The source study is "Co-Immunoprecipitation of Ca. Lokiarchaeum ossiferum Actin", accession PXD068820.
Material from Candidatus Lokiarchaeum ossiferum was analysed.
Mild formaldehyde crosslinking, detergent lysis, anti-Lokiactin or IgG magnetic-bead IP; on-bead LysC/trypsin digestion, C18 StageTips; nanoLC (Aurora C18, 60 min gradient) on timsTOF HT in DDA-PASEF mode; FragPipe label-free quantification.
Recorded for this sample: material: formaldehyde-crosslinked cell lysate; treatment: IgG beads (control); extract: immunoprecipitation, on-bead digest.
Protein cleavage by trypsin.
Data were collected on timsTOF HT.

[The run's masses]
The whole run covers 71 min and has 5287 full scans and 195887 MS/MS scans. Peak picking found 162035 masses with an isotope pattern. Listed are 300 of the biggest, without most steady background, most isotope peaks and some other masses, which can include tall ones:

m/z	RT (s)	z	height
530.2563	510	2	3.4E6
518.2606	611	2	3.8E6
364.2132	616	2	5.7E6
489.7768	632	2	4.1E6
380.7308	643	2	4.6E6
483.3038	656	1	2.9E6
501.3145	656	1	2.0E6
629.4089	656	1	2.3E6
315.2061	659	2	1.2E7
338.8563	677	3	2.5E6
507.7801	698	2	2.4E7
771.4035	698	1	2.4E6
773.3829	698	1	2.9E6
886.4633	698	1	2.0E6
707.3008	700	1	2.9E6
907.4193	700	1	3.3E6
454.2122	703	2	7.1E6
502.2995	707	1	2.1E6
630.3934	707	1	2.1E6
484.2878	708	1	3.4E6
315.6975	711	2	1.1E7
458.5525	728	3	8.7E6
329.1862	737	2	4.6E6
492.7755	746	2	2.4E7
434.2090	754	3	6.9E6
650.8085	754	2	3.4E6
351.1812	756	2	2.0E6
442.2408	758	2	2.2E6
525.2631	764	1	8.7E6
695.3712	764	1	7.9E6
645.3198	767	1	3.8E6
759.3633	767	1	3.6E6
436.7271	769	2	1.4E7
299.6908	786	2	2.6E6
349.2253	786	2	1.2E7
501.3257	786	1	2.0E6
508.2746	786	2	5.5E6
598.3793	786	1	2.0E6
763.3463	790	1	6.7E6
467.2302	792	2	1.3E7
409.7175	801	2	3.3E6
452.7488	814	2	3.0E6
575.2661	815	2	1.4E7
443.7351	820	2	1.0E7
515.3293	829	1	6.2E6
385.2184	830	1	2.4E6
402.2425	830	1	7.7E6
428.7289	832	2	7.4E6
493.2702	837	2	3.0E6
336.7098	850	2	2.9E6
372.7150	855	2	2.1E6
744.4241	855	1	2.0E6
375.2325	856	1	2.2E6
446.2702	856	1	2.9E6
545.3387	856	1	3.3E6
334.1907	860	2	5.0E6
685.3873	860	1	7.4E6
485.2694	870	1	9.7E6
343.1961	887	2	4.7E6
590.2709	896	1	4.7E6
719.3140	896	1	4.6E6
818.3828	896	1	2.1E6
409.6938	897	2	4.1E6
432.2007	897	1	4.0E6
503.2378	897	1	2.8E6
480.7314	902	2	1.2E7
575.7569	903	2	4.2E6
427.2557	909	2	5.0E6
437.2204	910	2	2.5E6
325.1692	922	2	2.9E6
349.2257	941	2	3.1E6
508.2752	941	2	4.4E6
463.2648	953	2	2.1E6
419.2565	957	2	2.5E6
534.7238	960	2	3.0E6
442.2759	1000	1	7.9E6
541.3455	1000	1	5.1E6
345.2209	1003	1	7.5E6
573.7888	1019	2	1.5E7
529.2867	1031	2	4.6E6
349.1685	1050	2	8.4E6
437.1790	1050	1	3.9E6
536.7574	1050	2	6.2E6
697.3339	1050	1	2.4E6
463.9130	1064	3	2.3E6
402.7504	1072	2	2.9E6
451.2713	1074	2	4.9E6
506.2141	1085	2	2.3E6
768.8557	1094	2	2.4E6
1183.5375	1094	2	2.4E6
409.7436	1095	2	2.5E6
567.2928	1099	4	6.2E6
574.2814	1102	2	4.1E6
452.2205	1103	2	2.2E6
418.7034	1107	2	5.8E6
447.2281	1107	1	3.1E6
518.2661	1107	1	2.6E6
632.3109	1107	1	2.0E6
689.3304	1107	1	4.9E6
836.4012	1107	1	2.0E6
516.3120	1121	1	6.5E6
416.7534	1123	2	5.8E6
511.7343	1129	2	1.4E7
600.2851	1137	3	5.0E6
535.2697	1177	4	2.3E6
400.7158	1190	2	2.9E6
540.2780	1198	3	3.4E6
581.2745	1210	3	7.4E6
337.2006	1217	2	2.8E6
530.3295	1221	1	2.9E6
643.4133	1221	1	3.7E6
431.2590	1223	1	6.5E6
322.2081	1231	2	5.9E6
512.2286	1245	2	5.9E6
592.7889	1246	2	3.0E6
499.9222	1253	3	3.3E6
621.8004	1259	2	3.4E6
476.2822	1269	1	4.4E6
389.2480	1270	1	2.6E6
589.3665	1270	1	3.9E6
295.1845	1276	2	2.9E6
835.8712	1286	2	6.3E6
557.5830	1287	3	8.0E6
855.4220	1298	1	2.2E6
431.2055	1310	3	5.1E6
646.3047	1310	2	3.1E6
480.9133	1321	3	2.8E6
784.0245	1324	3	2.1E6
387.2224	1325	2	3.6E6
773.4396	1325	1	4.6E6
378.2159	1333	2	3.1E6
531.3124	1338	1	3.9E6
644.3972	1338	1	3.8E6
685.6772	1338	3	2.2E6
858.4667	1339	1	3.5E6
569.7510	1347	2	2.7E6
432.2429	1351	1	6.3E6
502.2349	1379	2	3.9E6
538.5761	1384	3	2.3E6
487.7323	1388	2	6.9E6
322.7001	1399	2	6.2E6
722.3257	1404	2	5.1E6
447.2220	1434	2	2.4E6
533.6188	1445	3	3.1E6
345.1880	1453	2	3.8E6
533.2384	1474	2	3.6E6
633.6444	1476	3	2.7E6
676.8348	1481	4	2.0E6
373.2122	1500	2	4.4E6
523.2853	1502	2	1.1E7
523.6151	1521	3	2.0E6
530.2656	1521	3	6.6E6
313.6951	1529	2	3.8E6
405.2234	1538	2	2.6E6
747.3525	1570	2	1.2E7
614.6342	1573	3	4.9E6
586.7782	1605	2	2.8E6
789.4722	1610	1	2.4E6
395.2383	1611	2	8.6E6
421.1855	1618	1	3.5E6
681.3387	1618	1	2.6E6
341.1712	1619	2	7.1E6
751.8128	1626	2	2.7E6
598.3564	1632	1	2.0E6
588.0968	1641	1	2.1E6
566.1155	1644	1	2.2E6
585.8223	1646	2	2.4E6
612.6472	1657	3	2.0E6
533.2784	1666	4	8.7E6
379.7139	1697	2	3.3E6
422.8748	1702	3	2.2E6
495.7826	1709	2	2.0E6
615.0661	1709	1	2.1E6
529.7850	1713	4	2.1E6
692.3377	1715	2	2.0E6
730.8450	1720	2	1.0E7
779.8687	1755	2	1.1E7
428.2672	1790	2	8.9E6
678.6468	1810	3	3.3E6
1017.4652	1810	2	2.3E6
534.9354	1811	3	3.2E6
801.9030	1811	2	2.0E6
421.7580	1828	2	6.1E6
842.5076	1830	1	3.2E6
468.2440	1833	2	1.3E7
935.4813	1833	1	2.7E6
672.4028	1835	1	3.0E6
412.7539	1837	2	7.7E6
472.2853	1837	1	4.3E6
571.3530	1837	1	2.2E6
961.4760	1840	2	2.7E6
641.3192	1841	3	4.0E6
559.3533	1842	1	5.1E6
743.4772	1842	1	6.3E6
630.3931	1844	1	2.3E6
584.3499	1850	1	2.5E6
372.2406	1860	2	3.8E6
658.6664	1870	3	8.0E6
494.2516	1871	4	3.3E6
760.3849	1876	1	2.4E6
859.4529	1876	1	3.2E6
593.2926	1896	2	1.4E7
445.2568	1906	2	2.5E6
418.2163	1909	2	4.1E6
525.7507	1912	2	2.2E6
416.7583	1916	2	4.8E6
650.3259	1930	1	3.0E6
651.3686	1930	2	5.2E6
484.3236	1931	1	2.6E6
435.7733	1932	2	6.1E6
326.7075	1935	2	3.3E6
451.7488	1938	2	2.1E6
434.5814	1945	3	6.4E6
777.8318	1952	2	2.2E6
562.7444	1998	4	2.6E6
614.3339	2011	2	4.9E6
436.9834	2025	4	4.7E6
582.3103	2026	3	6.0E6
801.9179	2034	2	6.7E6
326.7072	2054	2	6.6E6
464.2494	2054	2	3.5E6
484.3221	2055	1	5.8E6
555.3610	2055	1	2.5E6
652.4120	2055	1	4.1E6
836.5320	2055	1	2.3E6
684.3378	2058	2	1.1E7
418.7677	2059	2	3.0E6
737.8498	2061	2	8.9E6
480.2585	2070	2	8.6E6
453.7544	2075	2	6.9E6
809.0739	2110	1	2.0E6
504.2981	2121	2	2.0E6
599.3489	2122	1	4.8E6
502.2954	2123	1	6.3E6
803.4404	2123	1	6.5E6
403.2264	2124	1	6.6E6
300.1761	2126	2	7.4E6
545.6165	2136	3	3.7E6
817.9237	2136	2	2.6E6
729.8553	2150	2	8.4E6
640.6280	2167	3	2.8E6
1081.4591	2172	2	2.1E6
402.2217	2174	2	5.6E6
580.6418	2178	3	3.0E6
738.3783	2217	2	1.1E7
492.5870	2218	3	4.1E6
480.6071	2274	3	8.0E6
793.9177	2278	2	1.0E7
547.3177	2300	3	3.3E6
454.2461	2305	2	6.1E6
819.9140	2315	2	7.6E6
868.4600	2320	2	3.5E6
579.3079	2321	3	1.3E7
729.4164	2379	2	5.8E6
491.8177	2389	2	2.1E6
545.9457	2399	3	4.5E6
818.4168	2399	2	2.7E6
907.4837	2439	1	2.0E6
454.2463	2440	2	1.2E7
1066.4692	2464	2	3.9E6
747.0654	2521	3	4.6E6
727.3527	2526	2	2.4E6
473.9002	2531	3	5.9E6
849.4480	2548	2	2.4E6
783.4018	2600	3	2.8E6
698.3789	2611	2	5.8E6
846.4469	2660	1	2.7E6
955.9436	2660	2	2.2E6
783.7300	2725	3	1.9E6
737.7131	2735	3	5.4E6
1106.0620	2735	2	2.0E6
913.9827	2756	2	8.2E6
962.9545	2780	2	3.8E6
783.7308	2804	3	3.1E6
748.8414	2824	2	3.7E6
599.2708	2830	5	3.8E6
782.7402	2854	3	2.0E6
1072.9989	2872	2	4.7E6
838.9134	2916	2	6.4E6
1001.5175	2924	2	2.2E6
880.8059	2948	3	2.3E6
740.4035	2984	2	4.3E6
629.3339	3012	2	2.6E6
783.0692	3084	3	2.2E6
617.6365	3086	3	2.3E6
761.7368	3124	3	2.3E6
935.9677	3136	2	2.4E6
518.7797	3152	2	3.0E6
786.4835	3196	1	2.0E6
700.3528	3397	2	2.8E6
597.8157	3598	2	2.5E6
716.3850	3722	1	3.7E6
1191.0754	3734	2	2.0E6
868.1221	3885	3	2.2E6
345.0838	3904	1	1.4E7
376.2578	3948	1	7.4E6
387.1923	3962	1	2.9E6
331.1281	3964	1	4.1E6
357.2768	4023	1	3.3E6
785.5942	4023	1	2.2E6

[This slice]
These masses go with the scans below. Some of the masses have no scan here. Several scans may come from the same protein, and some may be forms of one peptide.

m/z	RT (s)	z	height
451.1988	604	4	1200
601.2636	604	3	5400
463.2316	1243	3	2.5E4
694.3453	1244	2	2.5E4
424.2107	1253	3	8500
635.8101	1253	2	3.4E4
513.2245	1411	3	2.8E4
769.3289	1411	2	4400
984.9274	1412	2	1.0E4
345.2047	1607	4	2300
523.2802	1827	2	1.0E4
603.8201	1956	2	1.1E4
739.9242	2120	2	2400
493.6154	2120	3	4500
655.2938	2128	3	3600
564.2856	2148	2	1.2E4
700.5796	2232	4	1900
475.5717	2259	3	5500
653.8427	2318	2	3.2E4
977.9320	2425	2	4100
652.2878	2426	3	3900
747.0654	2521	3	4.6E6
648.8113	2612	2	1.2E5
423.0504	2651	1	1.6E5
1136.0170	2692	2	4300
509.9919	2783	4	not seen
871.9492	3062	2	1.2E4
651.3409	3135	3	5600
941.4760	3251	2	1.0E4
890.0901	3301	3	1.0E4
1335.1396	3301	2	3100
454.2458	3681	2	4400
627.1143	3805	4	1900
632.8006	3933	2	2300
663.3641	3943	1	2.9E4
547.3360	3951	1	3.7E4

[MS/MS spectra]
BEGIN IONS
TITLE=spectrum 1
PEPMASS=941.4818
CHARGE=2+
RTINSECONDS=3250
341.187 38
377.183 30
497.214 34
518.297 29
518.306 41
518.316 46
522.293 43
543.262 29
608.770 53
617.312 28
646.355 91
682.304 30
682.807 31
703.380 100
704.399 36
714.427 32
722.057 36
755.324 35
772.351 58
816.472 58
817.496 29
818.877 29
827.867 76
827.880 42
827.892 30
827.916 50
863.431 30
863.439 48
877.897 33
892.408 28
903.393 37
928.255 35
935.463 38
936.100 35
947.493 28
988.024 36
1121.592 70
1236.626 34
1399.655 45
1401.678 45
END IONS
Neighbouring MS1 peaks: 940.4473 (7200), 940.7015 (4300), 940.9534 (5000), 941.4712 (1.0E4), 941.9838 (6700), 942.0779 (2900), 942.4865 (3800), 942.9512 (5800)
Peptide call: GVAVGVYDSSMIANPVFR (prob. 0.99)
Protein: Tetrahedral aminopeptidase (NEF87_002436, A0ABY6HRL5)
Explained peaks: [(518.306, "y4"), (646.355, "b7"), (703.380, "y6"), (816.472, "y7"), (827.916, "y15++"), (863.439, "y16++"), (935.463, "b10"), (1121.592, "y10"), (1236.626, "y11"), (1399.655, "y12")]

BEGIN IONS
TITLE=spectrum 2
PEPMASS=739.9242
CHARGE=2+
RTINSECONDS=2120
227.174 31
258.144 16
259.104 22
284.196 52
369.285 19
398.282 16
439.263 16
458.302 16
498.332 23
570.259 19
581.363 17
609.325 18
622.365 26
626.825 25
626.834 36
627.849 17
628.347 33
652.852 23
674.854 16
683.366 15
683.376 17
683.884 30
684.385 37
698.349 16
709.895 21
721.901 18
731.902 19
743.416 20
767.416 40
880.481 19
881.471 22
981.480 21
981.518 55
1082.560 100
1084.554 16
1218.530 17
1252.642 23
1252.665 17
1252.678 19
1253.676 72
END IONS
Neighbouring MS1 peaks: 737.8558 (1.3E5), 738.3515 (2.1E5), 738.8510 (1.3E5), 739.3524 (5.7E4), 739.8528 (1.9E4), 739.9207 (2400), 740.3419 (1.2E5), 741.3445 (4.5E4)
Peptide call: IIGITTNGSLAGPHK (prob. 0.99)
Protein: Tetrahedral aminopeptidase (NEF87_002436, A0ABY6HRL5)
Explained peaks: [(227.174, "b2"), (258.144, "int. GSL"), (259.104, "int. NGS"), (284.196, "b3"), (498.332, "b5"), (581.363, "b6-H2O"), (622.365, "y6"), (626.834, "y13++"), (674.854, "y14-NH3++"), (683.376, "y14++"), (981.518, "y10"), (1082.560, "y11"), (1252.665, "y13")]

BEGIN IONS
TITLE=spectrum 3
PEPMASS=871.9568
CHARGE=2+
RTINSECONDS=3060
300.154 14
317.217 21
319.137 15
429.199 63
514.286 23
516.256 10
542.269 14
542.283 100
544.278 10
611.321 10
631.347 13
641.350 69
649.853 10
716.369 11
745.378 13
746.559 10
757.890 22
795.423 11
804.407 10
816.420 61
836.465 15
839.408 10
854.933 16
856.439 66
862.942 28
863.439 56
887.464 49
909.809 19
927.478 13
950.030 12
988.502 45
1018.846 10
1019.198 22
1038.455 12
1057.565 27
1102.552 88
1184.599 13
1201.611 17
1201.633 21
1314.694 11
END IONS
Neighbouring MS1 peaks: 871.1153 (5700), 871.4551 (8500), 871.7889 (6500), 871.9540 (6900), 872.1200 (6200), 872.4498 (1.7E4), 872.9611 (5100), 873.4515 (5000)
Peptide call: DLAELVNTAANNEAGIK (prob. 0.99)
Protein: GDP-L-fucose synthase (NEF87_004310, A0ABY6HWX0)
Explained peaks: [(300.154, "b3"), (317.217, "y3"), (429.199, "b4"), (514.286, "a5"), (542.283, "b5"), (631.347, "y6"), (641.350, "b6"), (745.378, "y7"), (757.890, "y15++"), (816.420, "y8"), (839.408, "b8-NH3"), (856.439, "b8"), (862.942, "prec-H2O++"), (863.439, "prec-NH3++"), (887.464, "y9"), (927.478, "b9"), (988.502, "y10"), (1102.552, "y11"), (1184.599, "y12-NH3"), (1201.611, "y12"), (1314.694, "y13")]

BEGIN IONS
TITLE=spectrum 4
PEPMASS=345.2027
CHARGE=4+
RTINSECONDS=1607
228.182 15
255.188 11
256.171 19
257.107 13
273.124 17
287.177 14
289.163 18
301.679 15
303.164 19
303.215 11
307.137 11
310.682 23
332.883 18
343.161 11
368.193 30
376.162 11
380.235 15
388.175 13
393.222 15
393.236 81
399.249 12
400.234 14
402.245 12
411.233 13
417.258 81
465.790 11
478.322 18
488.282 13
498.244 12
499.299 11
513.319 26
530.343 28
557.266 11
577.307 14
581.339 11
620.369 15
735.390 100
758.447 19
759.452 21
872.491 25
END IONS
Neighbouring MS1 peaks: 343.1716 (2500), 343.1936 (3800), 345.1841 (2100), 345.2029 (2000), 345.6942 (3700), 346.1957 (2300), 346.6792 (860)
Peptide call: RVHINDLINRK (prob. 0.90)
Protein: Phosphoribosylformylglycinamidine synthase subunit PurQ (NEF87_004563, A0ABY6HXM4)
Explained peaks: [(228.182, "a2"), (301.679, "b5-H2O++"), (303.215, "y2"), (310.682, "b5++"), (343.161, "int. IND"), (368.193, "b6++"), (393.236, "b3"), (399.249, "y3-H2O"), (400.234, "y3-NH3"), (411.233, "b10+++"), (417.258, "y3"), (513.319, "y4-NH3"), (530.343, "y4"), (620.369, "b5"), (735.390, "b6"), (758.447, "y6"), (872.491, "y7")]

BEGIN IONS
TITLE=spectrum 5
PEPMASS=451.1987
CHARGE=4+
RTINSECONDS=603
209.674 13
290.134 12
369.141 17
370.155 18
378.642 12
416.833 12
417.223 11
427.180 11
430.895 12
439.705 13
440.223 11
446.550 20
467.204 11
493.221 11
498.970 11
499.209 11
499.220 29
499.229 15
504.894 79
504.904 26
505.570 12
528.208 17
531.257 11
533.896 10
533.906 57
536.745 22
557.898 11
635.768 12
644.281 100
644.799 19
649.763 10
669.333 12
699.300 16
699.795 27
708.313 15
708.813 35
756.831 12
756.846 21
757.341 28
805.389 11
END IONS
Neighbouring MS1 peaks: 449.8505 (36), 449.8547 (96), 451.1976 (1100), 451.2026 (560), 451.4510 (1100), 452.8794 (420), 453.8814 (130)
Peptide call: MASPQTDHEHHNQNR (prob. 0.99)
Protein: ATP-NAD kinase (NEF87_003580, A0ABY6HUV0)
Explained peaks: [(417.223, "y3"), (499.209, "b9++"), (504.894, "y12+++"), (531.257, "y4"), (533.906, "y13+++"), (635.768, "y10-NH3++"), (644.281, "y10++"), (699.300, "y11-H2O++"), (699.795, "y11-NH3++"), (708.313, "y11++"), (756.831, "y12++"), (805.389, "y6")]

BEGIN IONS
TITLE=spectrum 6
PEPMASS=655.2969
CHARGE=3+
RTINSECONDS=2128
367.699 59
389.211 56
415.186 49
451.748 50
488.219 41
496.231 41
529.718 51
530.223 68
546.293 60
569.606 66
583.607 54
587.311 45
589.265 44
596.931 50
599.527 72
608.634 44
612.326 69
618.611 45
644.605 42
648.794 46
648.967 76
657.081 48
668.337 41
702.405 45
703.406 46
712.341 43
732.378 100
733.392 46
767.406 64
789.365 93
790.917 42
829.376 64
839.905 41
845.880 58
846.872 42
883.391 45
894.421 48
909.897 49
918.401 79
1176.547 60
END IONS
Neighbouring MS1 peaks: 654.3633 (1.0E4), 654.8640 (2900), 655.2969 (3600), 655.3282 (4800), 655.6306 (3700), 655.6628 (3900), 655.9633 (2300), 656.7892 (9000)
Peptide call: (+42.01)-SEREIMGEEEWDRQK (prob. 0.90)
Protein: MPN domain-containing protein (NEF87_000841, A0ABY6HMB3)
Explained peaks: [(415.186, "b3"), (546.293, "y4"), (732.378, "y5"), (1176.547, "y9")]

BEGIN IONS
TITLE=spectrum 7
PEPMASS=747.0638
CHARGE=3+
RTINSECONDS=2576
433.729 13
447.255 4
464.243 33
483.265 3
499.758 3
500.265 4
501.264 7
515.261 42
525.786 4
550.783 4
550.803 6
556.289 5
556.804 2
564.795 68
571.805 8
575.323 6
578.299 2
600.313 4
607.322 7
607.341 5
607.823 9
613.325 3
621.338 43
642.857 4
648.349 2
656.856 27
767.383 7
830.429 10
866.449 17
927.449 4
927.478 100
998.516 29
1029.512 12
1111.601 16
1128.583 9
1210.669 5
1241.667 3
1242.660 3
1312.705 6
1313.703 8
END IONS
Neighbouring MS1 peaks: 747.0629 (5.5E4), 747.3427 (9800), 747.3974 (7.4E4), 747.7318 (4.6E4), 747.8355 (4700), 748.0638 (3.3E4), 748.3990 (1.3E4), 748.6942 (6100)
Peptide call: unknown

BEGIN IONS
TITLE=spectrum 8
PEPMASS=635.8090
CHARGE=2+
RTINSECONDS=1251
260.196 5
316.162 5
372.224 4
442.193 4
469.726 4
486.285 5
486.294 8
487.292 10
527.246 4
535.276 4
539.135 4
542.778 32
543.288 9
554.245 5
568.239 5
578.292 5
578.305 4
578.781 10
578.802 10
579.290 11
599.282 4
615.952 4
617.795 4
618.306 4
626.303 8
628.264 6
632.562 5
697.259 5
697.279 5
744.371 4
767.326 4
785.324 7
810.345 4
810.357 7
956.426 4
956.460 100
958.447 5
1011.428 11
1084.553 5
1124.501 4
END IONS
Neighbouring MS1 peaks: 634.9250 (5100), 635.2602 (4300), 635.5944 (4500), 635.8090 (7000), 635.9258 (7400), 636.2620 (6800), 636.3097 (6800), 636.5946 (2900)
Peptide call: DAKPDEEPEIK (prob. 0.99)
Protein: Tetrahedral aminopeptidase (NEF87_002436, A0ABY6HRL5)
Explained peaks: [(260.196, "y2"), (469.726, "y8-H2O++"), (486.294, "y4"), (527.246, "b5"), (542.778, "y9++"), (554.245, "b10-NH3++"), (578.305, "y10++"), (744.371, "y6"), (767.326, "b7-H2O"), (785.324, "b7"), (956.460, "y8"), (1011.428, "b9"), (1084.553, "y9"), (1124.501, "b10")]

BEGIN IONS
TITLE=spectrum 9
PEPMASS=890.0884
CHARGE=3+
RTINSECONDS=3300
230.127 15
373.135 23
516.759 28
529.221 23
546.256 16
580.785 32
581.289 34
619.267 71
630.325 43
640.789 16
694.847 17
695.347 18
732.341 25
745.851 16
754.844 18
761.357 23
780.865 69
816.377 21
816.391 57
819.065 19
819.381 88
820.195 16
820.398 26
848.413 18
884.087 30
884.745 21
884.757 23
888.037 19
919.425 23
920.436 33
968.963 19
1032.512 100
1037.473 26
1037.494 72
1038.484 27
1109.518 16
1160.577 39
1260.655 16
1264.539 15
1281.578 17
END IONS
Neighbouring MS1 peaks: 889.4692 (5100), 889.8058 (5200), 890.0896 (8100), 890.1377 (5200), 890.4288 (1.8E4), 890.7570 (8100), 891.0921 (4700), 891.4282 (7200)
Peptide call: DVFVHYSAIQVEGDAFASLNENDK (prob. 0.90)
Protein: CSD domain-containing protein (NEF87_000278, A0ABY6HNC1)
Explained peaks: [(373.135, "int. EGDA"), (516.759, "b9++"), (546.256, "y10-NH3++"), (580.785, "b10++"), (581.289, "b10++ isotope"), (619.267, "y5"), (630.325, "b11++"), (640.789, "y12++"), (694.847, "b12++"), (695.347, "b12++ isotope"), (732.341, "y6"), (745.851, "y14-H2O++"), (754.844, "y14++"), (761.357, "b6"), (780.865, "b14++"), (816.391, "b15++"), (819.381, "y7"), (884.087, "prec-H2O+++"), (919.425, "b8"), (968.963, "b18++"), (1032.512, "b9"), (1037.494, "y9"), (1160.577, "b10")]

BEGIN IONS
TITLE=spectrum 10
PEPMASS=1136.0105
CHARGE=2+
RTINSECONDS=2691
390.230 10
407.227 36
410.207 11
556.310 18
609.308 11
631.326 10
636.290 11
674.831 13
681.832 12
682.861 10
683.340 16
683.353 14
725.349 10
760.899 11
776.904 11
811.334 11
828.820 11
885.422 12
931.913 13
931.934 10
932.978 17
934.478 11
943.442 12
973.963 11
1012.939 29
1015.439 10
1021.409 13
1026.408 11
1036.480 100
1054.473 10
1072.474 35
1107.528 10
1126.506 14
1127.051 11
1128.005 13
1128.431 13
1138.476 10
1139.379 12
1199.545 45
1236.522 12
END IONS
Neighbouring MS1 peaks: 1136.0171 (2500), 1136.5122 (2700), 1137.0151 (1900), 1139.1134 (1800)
Peptide call: FVYASSGC(+57.02)SIYPSNAEMPYK (prob. 0.90)
Protein: GDP-L-fucose synthase (NEF87_004310, A0ABY6HWX0)
Explained peaks: [(407.227, "y3"), (410.207, "b3"), (1012.939, "y18++"), (1036.480, "y9"), (1054.473, "b10-H2O"), (1072.474, "b10"), (1199.545, "y10")]

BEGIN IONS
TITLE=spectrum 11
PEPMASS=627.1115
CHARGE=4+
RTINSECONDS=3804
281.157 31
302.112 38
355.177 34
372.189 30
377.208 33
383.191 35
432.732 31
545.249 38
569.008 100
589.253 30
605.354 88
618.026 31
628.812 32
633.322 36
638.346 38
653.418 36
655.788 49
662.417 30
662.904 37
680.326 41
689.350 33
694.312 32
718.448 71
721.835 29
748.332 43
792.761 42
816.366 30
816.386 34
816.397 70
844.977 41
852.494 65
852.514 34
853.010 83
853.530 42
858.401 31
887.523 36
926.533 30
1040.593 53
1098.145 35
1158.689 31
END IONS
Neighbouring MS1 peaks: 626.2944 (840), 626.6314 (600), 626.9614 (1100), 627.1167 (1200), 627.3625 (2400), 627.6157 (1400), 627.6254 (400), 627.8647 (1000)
Peptide call: ISNLGGIFPGNLIGHEILIRPFK (prob. 0.60)
Protein: Tetrahedral aminopeptidase (NEF87_002436, A0ABY6HRL5), if the peptide is right
Explained peaks: [(605.354, "y10++"), (638.346, "b7-NH3"), (718.448, "y12++"), (852.494, "y15++")]

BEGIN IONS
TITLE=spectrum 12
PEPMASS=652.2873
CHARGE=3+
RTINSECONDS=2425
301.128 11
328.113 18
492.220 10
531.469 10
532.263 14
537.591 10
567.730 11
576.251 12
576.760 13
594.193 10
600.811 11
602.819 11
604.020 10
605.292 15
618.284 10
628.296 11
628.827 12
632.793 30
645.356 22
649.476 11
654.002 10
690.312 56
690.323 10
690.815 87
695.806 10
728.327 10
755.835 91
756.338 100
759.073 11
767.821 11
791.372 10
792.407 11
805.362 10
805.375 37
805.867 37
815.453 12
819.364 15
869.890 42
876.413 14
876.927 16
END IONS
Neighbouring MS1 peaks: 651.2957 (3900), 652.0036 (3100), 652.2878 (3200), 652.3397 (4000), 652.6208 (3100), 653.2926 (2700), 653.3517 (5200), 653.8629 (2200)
Peptide call: ESEVMDIDEDAFRENR (prob. 0.90)
Protein: ATP-NAD kinase (NEF87_003580, A0ABY6HUV0)
Explained peaks: [(328.113, "b3-H2O"), (576.251, "y9++"), (632.793, "y10++"), (690.312, "y11++"), (690.815, "y11++ isotope"), (755.835, "y12++"), (756.338, "y12++ isotope"), (792.407, "y6"), (805.362, "y13++"), (869.890, "y14++")]

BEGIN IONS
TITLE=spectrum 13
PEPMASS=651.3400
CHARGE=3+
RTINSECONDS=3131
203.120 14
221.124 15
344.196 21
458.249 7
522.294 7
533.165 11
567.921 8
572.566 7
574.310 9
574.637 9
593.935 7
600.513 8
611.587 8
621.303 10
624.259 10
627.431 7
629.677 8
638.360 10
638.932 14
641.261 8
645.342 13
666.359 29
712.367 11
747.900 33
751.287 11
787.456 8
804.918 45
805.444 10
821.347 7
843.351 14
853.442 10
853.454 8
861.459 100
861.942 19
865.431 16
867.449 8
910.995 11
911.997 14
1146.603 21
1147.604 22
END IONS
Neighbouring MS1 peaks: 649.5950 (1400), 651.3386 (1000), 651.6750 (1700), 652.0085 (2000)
Peptide call: MVLNYGKPLADEVLFDK (prob. 0.99)
Protein: Tetrahedral aminopeptidase (NEF87_002436, A0ABY6HRL5)
Explained peaks: [(203.120, "a2"), (344.196, "b3"), (458.249, "b4"), (522.294, "y4"), (621.303, "b5"), (645.342, "prec-H2O+++"), (666.359, "y12++"), (747.900, "y13++"), (804.918, "y14++"), (861.459, "y15++"), (865.431, "y7"), (910.995, "y16++"), (1146.603, "y10"), (1147.604, "y10 isotope")]

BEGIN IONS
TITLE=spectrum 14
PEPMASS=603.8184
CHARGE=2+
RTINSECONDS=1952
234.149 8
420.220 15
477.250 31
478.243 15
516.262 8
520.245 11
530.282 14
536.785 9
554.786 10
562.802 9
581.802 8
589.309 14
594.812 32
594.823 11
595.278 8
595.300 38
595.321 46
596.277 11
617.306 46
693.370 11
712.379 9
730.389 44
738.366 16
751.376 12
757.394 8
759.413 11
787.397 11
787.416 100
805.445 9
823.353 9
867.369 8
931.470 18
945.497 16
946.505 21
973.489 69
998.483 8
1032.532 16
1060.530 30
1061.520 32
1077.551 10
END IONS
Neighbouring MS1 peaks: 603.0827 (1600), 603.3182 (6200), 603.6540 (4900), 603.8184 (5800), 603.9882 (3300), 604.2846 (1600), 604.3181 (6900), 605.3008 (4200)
Peptide call: RMVETLGWSK (prob. 0.99)
Protein: Formate dehydrogenase subunit beta (NEF87_000179, A0ABY6HMU2)
Explained peaks: [(234.149, "y2"), (420.220, "y3"), (477.250, "y4"), (478.243, "b8-H2O++"), (516.262, "b4"), (594.812, "prec-H2O++"), (595.300, "prec-NH3++"), (617.306, "b5"), (712.379, "b6-H2O"), (730.389, "b6"), (787.416, "b7"), (945.497, "a8"), (973.489, "b8"), (1032.532, "y9-H2O"), (1060.530, "b9")]

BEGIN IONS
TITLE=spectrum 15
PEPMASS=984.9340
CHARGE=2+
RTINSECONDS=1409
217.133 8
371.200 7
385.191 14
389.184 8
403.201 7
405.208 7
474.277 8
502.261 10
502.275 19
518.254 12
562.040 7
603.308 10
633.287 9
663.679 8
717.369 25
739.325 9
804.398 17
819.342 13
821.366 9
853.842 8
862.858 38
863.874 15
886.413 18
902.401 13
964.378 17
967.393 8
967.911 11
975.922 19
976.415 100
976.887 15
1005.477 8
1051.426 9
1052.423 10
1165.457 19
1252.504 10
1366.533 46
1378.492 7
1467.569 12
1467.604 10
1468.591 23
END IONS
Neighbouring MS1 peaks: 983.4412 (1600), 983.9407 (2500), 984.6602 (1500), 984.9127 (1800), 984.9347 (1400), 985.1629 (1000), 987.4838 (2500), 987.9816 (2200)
Peptide call: MISAVTNSNSSEDDEQNK (prob. 0.99)
Protein: MPN domain-containing protein (NEF87_000841, A0ABY6HMB3)
Explained peaks: [(217.133, "a2"), (371.200, "y3-H2O"), (385.191, "b4-H2O"), (403.201, "b4"), (474.277, "a5"), (502.275, "b5"), (518.254, "y4"), (603.308, "b6"), (633.287, "y5"), (717.369, "b7"), (804.398, "b8"), (819.342, "y15++"), (853.842, "y16-H2O++"), (862.858, "y16++"), (964.378, "y8"), (975.922, "prec-H2O++"), (976.415, "prec-NH3++"), (1005.477, "b10"), (1051.426, "y9"), (1052.423, "y9 isotope"), (1165.457, "y10"), (1252.504, "y11"), (1366.533, "y12"), (1467.569, "y13")]

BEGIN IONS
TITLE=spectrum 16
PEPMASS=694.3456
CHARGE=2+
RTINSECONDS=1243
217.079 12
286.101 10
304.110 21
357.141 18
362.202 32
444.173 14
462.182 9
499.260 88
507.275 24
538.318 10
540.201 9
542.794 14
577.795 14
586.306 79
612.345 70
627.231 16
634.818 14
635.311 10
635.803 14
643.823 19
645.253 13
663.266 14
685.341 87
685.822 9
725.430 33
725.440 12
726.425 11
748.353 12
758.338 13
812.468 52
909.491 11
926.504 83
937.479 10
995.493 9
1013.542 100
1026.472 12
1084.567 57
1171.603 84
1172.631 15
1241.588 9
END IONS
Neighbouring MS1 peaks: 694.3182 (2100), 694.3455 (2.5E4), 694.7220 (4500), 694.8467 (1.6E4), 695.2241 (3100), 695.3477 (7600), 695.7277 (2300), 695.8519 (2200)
Peptide call: TDSASNSILHSQK (prob. 0.99)
Protein: Formate dehydrogenase subunit beta (NEF87_000179, A0ABY6HMU2)
Explained peaks: [(217.079, "b2"), (286.101, "b3-H2O"), (304.110, "b3"), (357.141, "b4-H2O"), (362.202, "y3"), (444.173, "b5-H2O"), (462.182, "b5"), (499.260, "y4"), (507.275, "y9++"), (542.794, "y10++"), (577.795, "y11-NH3++"), (586.306, "y11++"), (612.345, "y5"), (634.818, "y12-H2O++"), (635.311, "y12-NH3++"), (643.823, "y12++"), (645.253, "b7-H2O"), (663.266, "b7"), (685.341, "prec-H2O++"), (685.822, "prec-NH3++"), (725.430, "y6"), (758.338, "b8-H2O"), (812.468, "y7"), (909.491, "y8-NH3"), (926.504, "y8"), (1013.542, "y9"), (1026.472, "b10"), (1084.567, "y10"), (1171.603, "y11"), (1241.588, "b12")]

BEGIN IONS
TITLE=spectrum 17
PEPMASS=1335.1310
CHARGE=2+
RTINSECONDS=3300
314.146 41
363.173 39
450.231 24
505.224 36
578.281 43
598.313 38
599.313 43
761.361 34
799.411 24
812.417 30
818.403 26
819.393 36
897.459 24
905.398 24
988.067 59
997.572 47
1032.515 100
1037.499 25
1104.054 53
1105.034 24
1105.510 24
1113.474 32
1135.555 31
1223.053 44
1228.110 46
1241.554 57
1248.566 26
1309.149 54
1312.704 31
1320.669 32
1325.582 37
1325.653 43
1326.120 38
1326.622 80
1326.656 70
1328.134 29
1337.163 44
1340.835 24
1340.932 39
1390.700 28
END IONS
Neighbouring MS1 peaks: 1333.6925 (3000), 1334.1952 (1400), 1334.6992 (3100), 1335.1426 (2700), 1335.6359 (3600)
Peptide call: DVFVHYSAIQVEGDAFASLNENDK as its M+1 isotope (prob. 0.50)
Protein: CSD domain-containing protein (NEF87_000278, A0ABY6HNC1), if the peptide is right
Explained peaks: [(505.224, "y4"), (761.361, "b6"), (819.393, "y7"), (1032.515, "b9"), (1037.499, "y9"), (1326.120, "prec-NH3++"), (1326.622, "prec-NH3++ isotope")]

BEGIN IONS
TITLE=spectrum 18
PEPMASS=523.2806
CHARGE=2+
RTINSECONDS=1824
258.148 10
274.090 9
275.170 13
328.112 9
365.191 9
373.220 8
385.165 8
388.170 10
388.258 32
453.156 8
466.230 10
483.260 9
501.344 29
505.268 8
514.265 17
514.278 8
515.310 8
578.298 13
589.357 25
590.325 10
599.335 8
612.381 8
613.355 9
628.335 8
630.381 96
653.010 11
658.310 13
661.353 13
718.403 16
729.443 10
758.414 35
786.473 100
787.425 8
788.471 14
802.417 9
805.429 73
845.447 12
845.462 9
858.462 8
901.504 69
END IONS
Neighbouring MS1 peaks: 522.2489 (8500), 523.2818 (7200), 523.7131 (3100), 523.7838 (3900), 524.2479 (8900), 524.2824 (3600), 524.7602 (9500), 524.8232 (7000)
Peptide call: GSDGVEILQK (prob. 0.99)
Protein: ATP-NAD kinase (NEF87_003580, A0ABY6HUV0)
Explained peaks: [(258.148, "y2-NH3"), (275.170, "y2"), (388.258, "y3"), (501.344, "y4"), (514.278, "prec-H2O++"), (612.381, "y5-H2O"), (613.355, "y5-NH3"), (630.381, "y5"), (658.310, "b7"), (729.443, "y6"), (786.473, "y7"), (901.504, "y8")]

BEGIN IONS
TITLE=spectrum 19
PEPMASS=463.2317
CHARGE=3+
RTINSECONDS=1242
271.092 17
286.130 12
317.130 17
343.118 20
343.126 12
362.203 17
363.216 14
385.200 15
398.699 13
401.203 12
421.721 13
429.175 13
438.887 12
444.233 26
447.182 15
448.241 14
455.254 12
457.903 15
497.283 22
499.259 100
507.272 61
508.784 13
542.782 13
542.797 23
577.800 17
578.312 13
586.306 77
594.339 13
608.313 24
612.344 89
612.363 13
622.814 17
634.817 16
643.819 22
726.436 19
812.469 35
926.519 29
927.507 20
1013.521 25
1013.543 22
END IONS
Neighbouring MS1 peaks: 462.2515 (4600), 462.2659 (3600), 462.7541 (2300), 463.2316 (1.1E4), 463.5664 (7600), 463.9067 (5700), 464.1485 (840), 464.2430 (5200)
The same neutral mass as scan 16, at another charge and at about the same time. The peaks in common include that scan's y5, y7, y8, y9, y9++, y10++, y11++ and y12++.
Peptide call: TDSASNSILHSQK (prob. 0.99)
Protein: Formate dehydrogenase subunit beta (NEF87_000179, A0ABY6HMU2)
Explained peaks: [(362.203, "y3"), (363.216, "y6++"), (499.259, "y4"), (507.272, "y9++"), (542.797, "y10++"), (577.800, "y11-NH3++"), (586.306, "y11++"), (594.339, "y5-H2O"), (612.344, "y5"), (634.817, "y12-H2O++"), (643.819, "y12++"), (812.469, "y7"), (926.519, "y8"), (1013.543, "y9")]

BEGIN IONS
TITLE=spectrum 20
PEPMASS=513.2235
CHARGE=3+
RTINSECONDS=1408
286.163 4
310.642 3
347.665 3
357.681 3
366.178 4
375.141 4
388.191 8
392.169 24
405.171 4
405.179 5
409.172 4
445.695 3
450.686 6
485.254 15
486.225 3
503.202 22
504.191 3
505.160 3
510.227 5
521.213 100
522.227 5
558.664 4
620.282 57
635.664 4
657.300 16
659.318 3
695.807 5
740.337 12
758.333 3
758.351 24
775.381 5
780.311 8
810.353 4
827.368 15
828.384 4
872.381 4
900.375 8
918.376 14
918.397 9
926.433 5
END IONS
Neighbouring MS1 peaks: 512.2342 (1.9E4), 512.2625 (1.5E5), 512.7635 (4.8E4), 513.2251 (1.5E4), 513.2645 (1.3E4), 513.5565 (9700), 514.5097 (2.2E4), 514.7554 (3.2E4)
Peptide call: FTHVGDTC(+57.02)VEC(+57.02)GR (prob. 0.99)
Protein: Formate dehydrogenase subunit beta (NEF87_000179, A0ABY6HMU2)
Explained peaks: [(310.642, "y5++"), (375.141, "y3-NH3"), (392.169, "y3"), (450.686, "b8-H2O++"), (485.254, "b4"), (503.202, "y4-H2O"), (504.191, "y4-NH3"), (521.213, "y4"), (620.282, "y5"), (657.300, "b6"), (695.807, "y12++"), (740.337, "b7-H2O"), (758.351, "b7"), (780.311, "y6"), (900.375, "b8-H2O"), (918.376, "b8")]

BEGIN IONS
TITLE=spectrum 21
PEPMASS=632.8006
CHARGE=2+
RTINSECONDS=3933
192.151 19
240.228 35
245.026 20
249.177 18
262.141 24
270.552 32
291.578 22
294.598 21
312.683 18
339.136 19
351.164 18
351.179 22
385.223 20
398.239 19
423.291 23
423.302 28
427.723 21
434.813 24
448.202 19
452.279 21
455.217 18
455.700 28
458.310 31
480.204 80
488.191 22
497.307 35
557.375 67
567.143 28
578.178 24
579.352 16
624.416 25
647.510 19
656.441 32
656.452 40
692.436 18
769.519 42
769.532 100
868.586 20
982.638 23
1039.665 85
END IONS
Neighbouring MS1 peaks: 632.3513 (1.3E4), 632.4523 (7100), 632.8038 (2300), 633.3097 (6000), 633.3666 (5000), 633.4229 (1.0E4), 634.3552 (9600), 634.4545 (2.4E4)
Peptide call: unknown
Part of the spectrum fits: LLGNVLVVVLAR/2 at m/z 633.42, with b4 398.239, y4 458.310, b5 497.307, y5 557.375, y6 656.441, y7 769.532, y9 982.638, y10 1039.665

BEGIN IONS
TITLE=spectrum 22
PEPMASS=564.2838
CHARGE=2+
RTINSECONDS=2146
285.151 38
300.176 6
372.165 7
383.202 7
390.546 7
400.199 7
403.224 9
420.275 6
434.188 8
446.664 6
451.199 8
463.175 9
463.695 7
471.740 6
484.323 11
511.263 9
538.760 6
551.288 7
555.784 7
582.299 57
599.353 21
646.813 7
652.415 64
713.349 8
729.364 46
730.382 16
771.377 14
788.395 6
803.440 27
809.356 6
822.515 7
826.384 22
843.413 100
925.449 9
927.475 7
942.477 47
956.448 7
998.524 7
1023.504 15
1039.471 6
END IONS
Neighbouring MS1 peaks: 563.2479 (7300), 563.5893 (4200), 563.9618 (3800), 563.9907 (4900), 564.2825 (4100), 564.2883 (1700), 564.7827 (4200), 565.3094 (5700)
Peptide call: NAVNFAQNHL (prob. 0.99)
Protein: Phosphoribosylformylglycinamidine synthase subunit PurQ (NEF87_004563, A0ABY6HXM4)
Explained peaks: [(285.151, "b3"), (383.202, "y3"), (471.740, "y8++"), (511.263, "y4"), (582.299, "y5"), (729.364, "y6"), (826.384, "y7-NH3"), (843.413, "y7"), (925.449, "y8-NH3"), (942.477, "y8")]

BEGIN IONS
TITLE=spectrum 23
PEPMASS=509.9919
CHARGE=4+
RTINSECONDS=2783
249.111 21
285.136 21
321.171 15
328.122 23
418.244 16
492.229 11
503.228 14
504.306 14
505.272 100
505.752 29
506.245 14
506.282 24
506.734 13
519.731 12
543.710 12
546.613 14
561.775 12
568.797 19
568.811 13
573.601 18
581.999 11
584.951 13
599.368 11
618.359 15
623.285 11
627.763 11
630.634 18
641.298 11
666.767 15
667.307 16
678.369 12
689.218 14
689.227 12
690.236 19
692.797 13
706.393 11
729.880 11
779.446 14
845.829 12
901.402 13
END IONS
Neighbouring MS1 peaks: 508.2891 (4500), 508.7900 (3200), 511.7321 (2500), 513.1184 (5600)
Peptide call: FHDC(+57.02)EIVHFFSLSDRK (prob. 0.99)
Protein: Butyrate:acetyl-CoA coenzyme A-transferase (NEF87_002311, A0ABY6HRH6)
Explained peaks: [(285.136, "b2"), (418.244, "y3"), (505.272, "y4"), (519.731, "b8++"), (546.613, "y13+++"), (568.797, "y9++"), (584.951, "y14+++"), (618.359, "y5"), (630.634, "y15+++"), (689.227, "b5"), (901.402, "b7")]

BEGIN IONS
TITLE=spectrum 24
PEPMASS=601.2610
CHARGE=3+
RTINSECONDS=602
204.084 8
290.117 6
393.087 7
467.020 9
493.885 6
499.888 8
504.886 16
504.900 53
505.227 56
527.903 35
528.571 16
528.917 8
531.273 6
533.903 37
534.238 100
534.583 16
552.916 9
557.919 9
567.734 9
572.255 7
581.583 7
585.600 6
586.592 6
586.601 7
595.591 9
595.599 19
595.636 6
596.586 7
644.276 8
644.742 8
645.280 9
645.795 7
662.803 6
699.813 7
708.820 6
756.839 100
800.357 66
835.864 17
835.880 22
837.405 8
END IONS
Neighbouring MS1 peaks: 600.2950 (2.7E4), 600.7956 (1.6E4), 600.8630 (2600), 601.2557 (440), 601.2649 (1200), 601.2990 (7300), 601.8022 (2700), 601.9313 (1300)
Same neutral mass as scan 5, in a different charge state and at about the same time. Recurring here: scan 5's y10++, y12++ and y13+++.
Peptide call: MASPQTDHEHHNQNR (prob. 0.90)
Protein: ATP-NAD kinase (NEF87_003580, A0ABY6HUV0)
Explained peaks: [(290.117, "b3"), (531.273, "y4"), (533.903, "y13+++"), (567.734, "b10++"), (595.591, "prec-NH3+++"), (644.276, "y10++"), (756.839, "y12++"), (800.357, "y13++"), (835.880, "y14++")]

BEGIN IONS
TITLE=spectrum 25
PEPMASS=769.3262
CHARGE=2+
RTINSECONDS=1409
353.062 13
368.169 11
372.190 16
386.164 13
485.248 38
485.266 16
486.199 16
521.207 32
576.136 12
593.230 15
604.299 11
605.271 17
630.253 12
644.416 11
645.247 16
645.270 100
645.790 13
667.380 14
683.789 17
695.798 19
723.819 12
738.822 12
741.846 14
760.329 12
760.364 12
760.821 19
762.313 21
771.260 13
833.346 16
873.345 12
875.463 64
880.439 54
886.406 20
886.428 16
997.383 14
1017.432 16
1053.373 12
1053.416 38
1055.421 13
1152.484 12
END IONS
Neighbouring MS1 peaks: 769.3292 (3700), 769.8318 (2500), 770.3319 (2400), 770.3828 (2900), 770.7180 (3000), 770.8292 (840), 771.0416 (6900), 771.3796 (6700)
Same neutral mass as scan 20, at another charge and at about the same time. Shared peaks include scan 20's b4, y4 and y12++.
Peptide call: FTHVGDTC(+57.02)VEC(+57.02)GR (prob. 0.90)
Protein: Formate dehydrogenase subunit beta (NEF87_000179, A0ABY6HMU2)
Explained peaks: [(368.169, "b3-H2O"), (485.248, "b4"), (521.207, "y4"), (645.270, "y11++"), (695.798, "y12++"), (760.329, "prec-H2O++"), (760.821, "prec-NH3++"), (762.313, "y6-H2O"), (1017.432, "b9"), (1053.416, "y9"), (1152.484, "y10")]

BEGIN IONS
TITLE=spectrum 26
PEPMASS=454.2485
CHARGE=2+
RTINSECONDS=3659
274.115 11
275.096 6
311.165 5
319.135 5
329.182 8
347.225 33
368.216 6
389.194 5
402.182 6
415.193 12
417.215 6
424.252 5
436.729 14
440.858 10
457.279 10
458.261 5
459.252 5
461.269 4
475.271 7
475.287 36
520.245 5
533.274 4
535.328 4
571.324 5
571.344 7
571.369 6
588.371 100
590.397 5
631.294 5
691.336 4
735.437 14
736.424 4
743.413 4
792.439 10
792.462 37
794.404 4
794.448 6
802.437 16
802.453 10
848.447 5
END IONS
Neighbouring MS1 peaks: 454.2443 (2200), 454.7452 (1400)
Peptide call: not identified

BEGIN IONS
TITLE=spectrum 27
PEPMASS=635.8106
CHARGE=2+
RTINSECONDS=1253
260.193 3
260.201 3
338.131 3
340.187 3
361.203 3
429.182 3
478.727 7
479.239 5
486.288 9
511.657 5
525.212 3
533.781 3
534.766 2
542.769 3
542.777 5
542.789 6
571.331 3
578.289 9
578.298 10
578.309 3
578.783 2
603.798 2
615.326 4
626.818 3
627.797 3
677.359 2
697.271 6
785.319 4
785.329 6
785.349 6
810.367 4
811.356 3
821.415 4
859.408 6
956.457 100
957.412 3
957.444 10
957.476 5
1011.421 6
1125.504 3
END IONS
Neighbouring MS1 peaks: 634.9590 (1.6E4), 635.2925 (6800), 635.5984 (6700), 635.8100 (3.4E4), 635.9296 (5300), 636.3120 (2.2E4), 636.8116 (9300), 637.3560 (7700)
The same precursor as scan 8 and at about the same time. The peaks in common include that scan's b7, b9, y2, y4, y8, y9++ and y10++.
Peptide call: DAKPDEEPEIK (prob. 0.99)
Protein: Tetrahedral aminopeptidase (NEF87_002436, A0ABY6HRL5)
Explained peaks: [(260.193, "y2"), (340.187, "int. PEI"), (478.727, "y8++"), (486.288, "y4"), (533.781, "y9-H2O++"), (542.777, "y9++"), (578.298, "y10++"), (615.326, "y5"), (626.818, "prec-H2O++"), (785.329, "b7"), (859.408, "y7"), (956.457, "y8"), (1011.421, "b9")]

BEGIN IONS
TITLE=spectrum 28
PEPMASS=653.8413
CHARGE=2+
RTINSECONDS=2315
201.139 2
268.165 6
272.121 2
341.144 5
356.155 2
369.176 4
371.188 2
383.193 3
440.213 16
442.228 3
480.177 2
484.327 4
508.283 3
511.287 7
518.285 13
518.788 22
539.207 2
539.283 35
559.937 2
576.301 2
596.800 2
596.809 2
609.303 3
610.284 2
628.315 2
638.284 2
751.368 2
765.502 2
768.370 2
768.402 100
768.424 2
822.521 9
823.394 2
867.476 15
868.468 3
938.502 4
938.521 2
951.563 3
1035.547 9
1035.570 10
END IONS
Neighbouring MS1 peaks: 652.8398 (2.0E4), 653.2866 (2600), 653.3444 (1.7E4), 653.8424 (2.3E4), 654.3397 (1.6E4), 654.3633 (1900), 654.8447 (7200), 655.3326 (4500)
Peptide call: VGDPAVPYAVYR (prob. 0.90)
Protein: Tetrahedral aminopeptidase (NEF87_002436, A0ABY6HRL5)
Explained peaks: [(268.165, "int. PAV"), (272.121, "b3"), (341.144, "int. GDPA"), (369.176, "b4"), (383.193, "int. DPAV"), (440.213, "b5"), (508.283, "y4"), (511.287, "a6"), (518.285, "y9++"), (539.283, "b6"), (751.368, "y6-NH3"), (768.402, "y6"), (867.476, "y7"), (938.502, "y8"), (1035.570, "y9")]

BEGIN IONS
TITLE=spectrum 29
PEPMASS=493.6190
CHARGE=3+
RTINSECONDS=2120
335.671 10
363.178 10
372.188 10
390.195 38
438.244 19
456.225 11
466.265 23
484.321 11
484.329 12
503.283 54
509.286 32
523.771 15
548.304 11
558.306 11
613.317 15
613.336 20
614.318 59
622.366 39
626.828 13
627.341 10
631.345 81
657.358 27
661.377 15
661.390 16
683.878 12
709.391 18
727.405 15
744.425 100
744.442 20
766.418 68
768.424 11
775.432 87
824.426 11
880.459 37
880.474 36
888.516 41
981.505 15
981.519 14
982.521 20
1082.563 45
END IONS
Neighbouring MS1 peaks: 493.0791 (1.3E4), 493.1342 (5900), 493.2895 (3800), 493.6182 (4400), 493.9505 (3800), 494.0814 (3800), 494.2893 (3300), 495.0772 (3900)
Same neutral mass as scan 2, in a different charge state and at about the same time. Recurring here: scan 2's y6, y10, y11 and y13++.
Peptide call: IIGITTNGSLAGPHK (prob. 0.99)
Protein: Tetrahedral aminopeptidase (NEF87_002436, A0ABY6HRL5)
Explained peaks: [(363.178, "int. AGPH"), (372.188, "int. NGSL"), (438.244, "y4"), (509.286, "y5"), (622.366, "y6"), (626.828, "y13++"), (709.391, "y7"), (766.418, "y8"), (880.459, "y9"), (981.505, "y10"), (1082.563, "y11")]

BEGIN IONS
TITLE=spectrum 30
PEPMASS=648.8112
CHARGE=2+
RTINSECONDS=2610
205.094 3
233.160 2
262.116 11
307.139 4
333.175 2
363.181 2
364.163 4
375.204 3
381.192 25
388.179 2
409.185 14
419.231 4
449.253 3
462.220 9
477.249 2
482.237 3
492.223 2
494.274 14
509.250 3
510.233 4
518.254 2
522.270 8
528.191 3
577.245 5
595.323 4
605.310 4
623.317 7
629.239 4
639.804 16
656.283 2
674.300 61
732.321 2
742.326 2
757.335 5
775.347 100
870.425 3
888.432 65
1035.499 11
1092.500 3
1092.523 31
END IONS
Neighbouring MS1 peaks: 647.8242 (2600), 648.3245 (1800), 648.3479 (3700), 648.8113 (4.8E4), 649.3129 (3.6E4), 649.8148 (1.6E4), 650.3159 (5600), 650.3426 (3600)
Peptide call: GFGFITPDEGEK (prob. 0.99)
Protein: CSD domain-containing protein (NEF87_000278, A0ABY6HNC1)
Explained peaks: [(205.094, "b2"), (262.116, "b3"), (333.175, "y3"), (381.192, "a4"), (388.179, "y7++"), (409.185, "b4"), (419.231, "int. GFIT"), (462.220, "y4"), (494.274, "a5"), (509.250, "y9-H2O++"), (518.254, "y9++"), (522.270, "b5"), (528.191, "int. PDEGE"), (577.245, "y5"), (595.323, "a6"), (605.310, "b6-H2O"), (623.317, "b6"), (639.804, "prec-H2O++"), (656.283, "y6-H2O"), (674.300, "y6"), (757.335, "y7-H2O"), (775.347, "y7"), (870.425, "y8-H2O"), (888.432, "y8"), (1035.499, "y9"), (1092.523, "y10")]

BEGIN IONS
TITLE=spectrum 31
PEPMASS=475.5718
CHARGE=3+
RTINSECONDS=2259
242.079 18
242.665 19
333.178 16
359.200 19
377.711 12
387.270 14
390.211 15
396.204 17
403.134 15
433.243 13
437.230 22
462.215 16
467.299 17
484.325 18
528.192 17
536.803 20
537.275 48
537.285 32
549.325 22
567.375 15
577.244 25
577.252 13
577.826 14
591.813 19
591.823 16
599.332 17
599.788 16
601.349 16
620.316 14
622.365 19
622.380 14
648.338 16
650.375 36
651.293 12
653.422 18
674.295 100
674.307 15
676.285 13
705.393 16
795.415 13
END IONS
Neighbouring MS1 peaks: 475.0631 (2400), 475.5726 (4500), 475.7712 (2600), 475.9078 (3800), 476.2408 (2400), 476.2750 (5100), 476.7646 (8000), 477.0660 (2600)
Against scan 30, the neutral mass is about 128.09 Da heavier. Shared peaks include scan 30's y3, y4, y5 and y6. Moved by the same mass: that scan's b3 to 390.211 (b4 here).
Peptide call: KGFGFITPDEGEK (prob. 0.99)
Protein: CSD domain-containing protein (NEF87_000278, A0ABY6HNC1)
Explained peaks: [(333.178, "y3"), (390.211, "b4"), (462.215, "y4"), (528.192, "int. PDEGE"), (537.285, "b5"), (577.244, "y5"), (622.365, "a6"), (650.375, "b6"), (674.295, "y6")]

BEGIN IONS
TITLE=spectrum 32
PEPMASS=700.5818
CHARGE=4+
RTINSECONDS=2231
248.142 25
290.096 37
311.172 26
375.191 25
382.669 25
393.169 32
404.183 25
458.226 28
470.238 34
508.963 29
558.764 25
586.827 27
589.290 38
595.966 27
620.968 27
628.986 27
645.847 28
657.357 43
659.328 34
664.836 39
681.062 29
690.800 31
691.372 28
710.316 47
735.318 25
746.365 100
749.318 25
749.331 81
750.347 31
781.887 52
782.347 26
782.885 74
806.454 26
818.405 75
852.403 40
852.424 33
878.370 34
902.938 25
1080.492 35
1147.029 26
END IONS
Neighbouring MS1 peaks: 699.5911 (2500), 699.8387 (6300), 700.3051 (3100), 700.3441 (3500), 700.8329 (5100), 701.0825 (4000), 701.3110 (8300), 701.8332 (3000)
Peptide call: LSDDHISHPNIVYAASTTQEEVGC(+57.02)R (prob. 0.60)
Protein: Tetrahedral aminopeptidase (NEF87_002436, A0ABY6HRL5), if the peptide is right
Explained peaks: [(558.764, "b10++"), (664.836, "b12++"), (746.365, "b13++"), (749.331, "y6"), (750.347, "b7-H2O"), (781.887, "b14++"), (852.403, "b16-NH3++"), (902.938, "b17-NH3++")]

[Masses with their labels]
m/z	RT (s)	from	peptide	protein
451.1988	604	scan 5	MASPQTDHEHHNQNR	ATP-NAD kinase (A0ABY6HUV0)
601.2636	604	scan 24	MASPQTDHEHHNQNR	ATP-NAD kinase (A0ABY6HUV0)
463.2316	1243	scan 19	TDSASNSILHSQK	Formate dehydrogenase subunit beta (A0ABY6HMU2)
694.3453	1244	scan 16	TDSASNSILHSQK	Formate dehydrogenase subunit beta (A0ABY6HMU2)
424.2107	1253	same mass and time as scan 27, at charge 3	DAKPDEEPEIK	Tetrahedral aminopeptidase (A0ABY6HRL5)
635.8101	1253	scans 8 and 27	DAKPDEEPEIK	Tetrahedral aminopeptidase (A0ABY6HRL5)
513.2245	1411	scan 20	FTHVGDTC(+57.02)VEC(+57.02)GR	Formate dehydrogenase subunit beta (A0ABY6HMU2)
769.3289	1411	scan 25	FTHVGDTC(+57.02)VEC(+57.02)GR	Formate dehydrogenase subunit beta (A0ABY6HMU2)
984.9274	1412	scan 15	MISAVTNSNSSEDDEQNK	MPN domain-containing protein (A0ABY6HMB3)
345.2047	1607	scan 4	RVHINDLINRK	Phosphoribosylformylglycinamidine synthase subunit PurQ (A0ABY6HXM4)
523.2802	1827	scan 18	GSDGVEILQK	ATP-NAD kinase (A0ABY6HUV0)
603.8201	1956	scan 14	RMVETLGWSK	Formate dehydrogenase subunit beta (A0ABY6HMU2)
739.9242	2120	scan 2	IIGITTNGSLAGPHK	Tetrahedral aminopeptidase (A0ABY6HRL5)
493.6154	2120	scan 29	IIGITTNGSLAGPHK	Tetrahedral aminopeptidase (A0ABY6HRL5)
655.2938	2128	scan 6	(+42.01)-SEREIMGEEEWDRQK	MPN domain-containing protein (A0ABY6HMB3)
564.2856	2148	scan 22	NAVNFAQNHL	Phosphoribosylformylglycinamidine synthase subunit PurQ (A0ABY6HXM4)
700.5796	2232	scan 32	LSDDHISHPNIVYAASTTQEEVGC(+57.02)R (uncertain)	Tetrahedral aminopeptidase (A0ABY6HRL5), if the peptide is right
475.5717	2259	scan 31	KGFGFITPDEGEK	CSD domain-containing protein (A0ABY6HNC1)
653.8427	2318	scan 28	VGDPAVPYAVYR	Tetrahedral aminopeptidase (A0ABY6HRL5)
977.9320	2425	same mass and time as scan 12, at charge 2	ESEVMDIDEDAFRENR	ATP-NAD kinase (A0ABY6HUV0)
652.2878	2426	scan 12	ESEVMDIDEDAFRENR	ATP-NAD kinase (A0ABY6HUV0)
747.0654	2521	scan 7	not assigned	-
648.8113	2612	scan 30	GFGFITPDEGEK	CSD domain-containing protein (A0ABY6HNC1)
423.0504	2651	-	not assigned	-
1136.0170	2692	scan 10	FVYASSGC(+57.02)SIYPSNAEMPYK	GDP-L-fucose synthase (A0ABY6HWX0)
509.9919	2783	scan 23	FHDC(+57.02)EIVHFFSLSDRK	Butyrate:acetyl-CoA coenzyme A-transferase (A0ABY6HRH6)
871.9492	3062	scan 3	DLAELVNTAANNEAGIK	GDP-L-fucose synthase (A0ABY6HWX0)
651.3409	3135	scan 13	MVLNYGKPLADEVLFDK	Tetrahedral aminopeptidase (A0ABY6HRL5)
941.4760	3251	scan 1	GVAVGVYDSSMIANPVFR	Tetrahedral aminopeptidase (A0ABY6HRL5)
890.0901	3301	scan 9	DVFVHYSAIQVEGDAFASLNENDK	CSD domain-containing protein (A0ABY6HNC1)
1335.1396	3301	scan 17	DVFVHYSAIQVEGDAFASLNENDK as its M+1 isotope (uncertain)	CSD domain-containing protein (A0ABY6HNC1), if the peptide is right
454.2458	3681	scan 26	not assigned	-
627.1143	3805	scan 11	ISNLGGIFPGNLIGHEILIRPFK (uncertain)	Tetrahedral aminopeptidase (A0ABY6HRL5), if the peptide is right
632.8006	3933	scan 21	not assigned	-
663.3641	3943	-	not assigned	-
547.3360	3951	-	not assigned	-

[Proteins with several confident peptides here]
- Scans 1, 2, 8, 13, 27, 28 and 29: 5 peptides of Tetrahedral aminopeptidase (NEF87_002436, A0ABY6HRL5). These scans cover residues 30-46, 112-126, 154-165, 177-187 and 275-292 of its 377 residues. Scans 11 and 32 may belong here too.
- Scans 3 and 10: 2 peptides of GDP-L-fucose synthase (NEF87_004310, A0ABY6HWX0). These scans cover residues 125-144 and 261-277 of its 344 residues.
- Scans 4 and 22: 2 peptides of Phosphoribosylformylglycinamidine synthase subunit PurQ (NEF87_004563, A0ABY6HXM4). These scans cover residues 32-42 and 246-255 of its 255 residues.
- Scans 5, 12, 18 and 24: 3 peptides of ATP-NAD kinase (NEF87_003580, A0ABY6HUV0). These scans cover residues 25-34, 179-194 and 217-231 of its 383 residues.
- Scans 6 and 15: 2 peptides of MPN domain-containing protein (NEF87_000841, A0ABY6HMB3). These scans cover residues 2-16 and 136-153 of its 477 residues.
- Scans 9, 30 and 31: 3 peptides of CSD domain-containing protein (NEF87_000278, A0ABY6HNC1). These scans cover residues 13-49 of its 84 residues. Scan 17 may belong here too.
- Scans 14, 16, 19, 20 and 25: 3 peptides of Formate dehydrogenase subunit beta (NEF87_000179, A0ABY6HMU2). These scans cover residues 65-77, 211-220 and 305-317 of its 360 residues.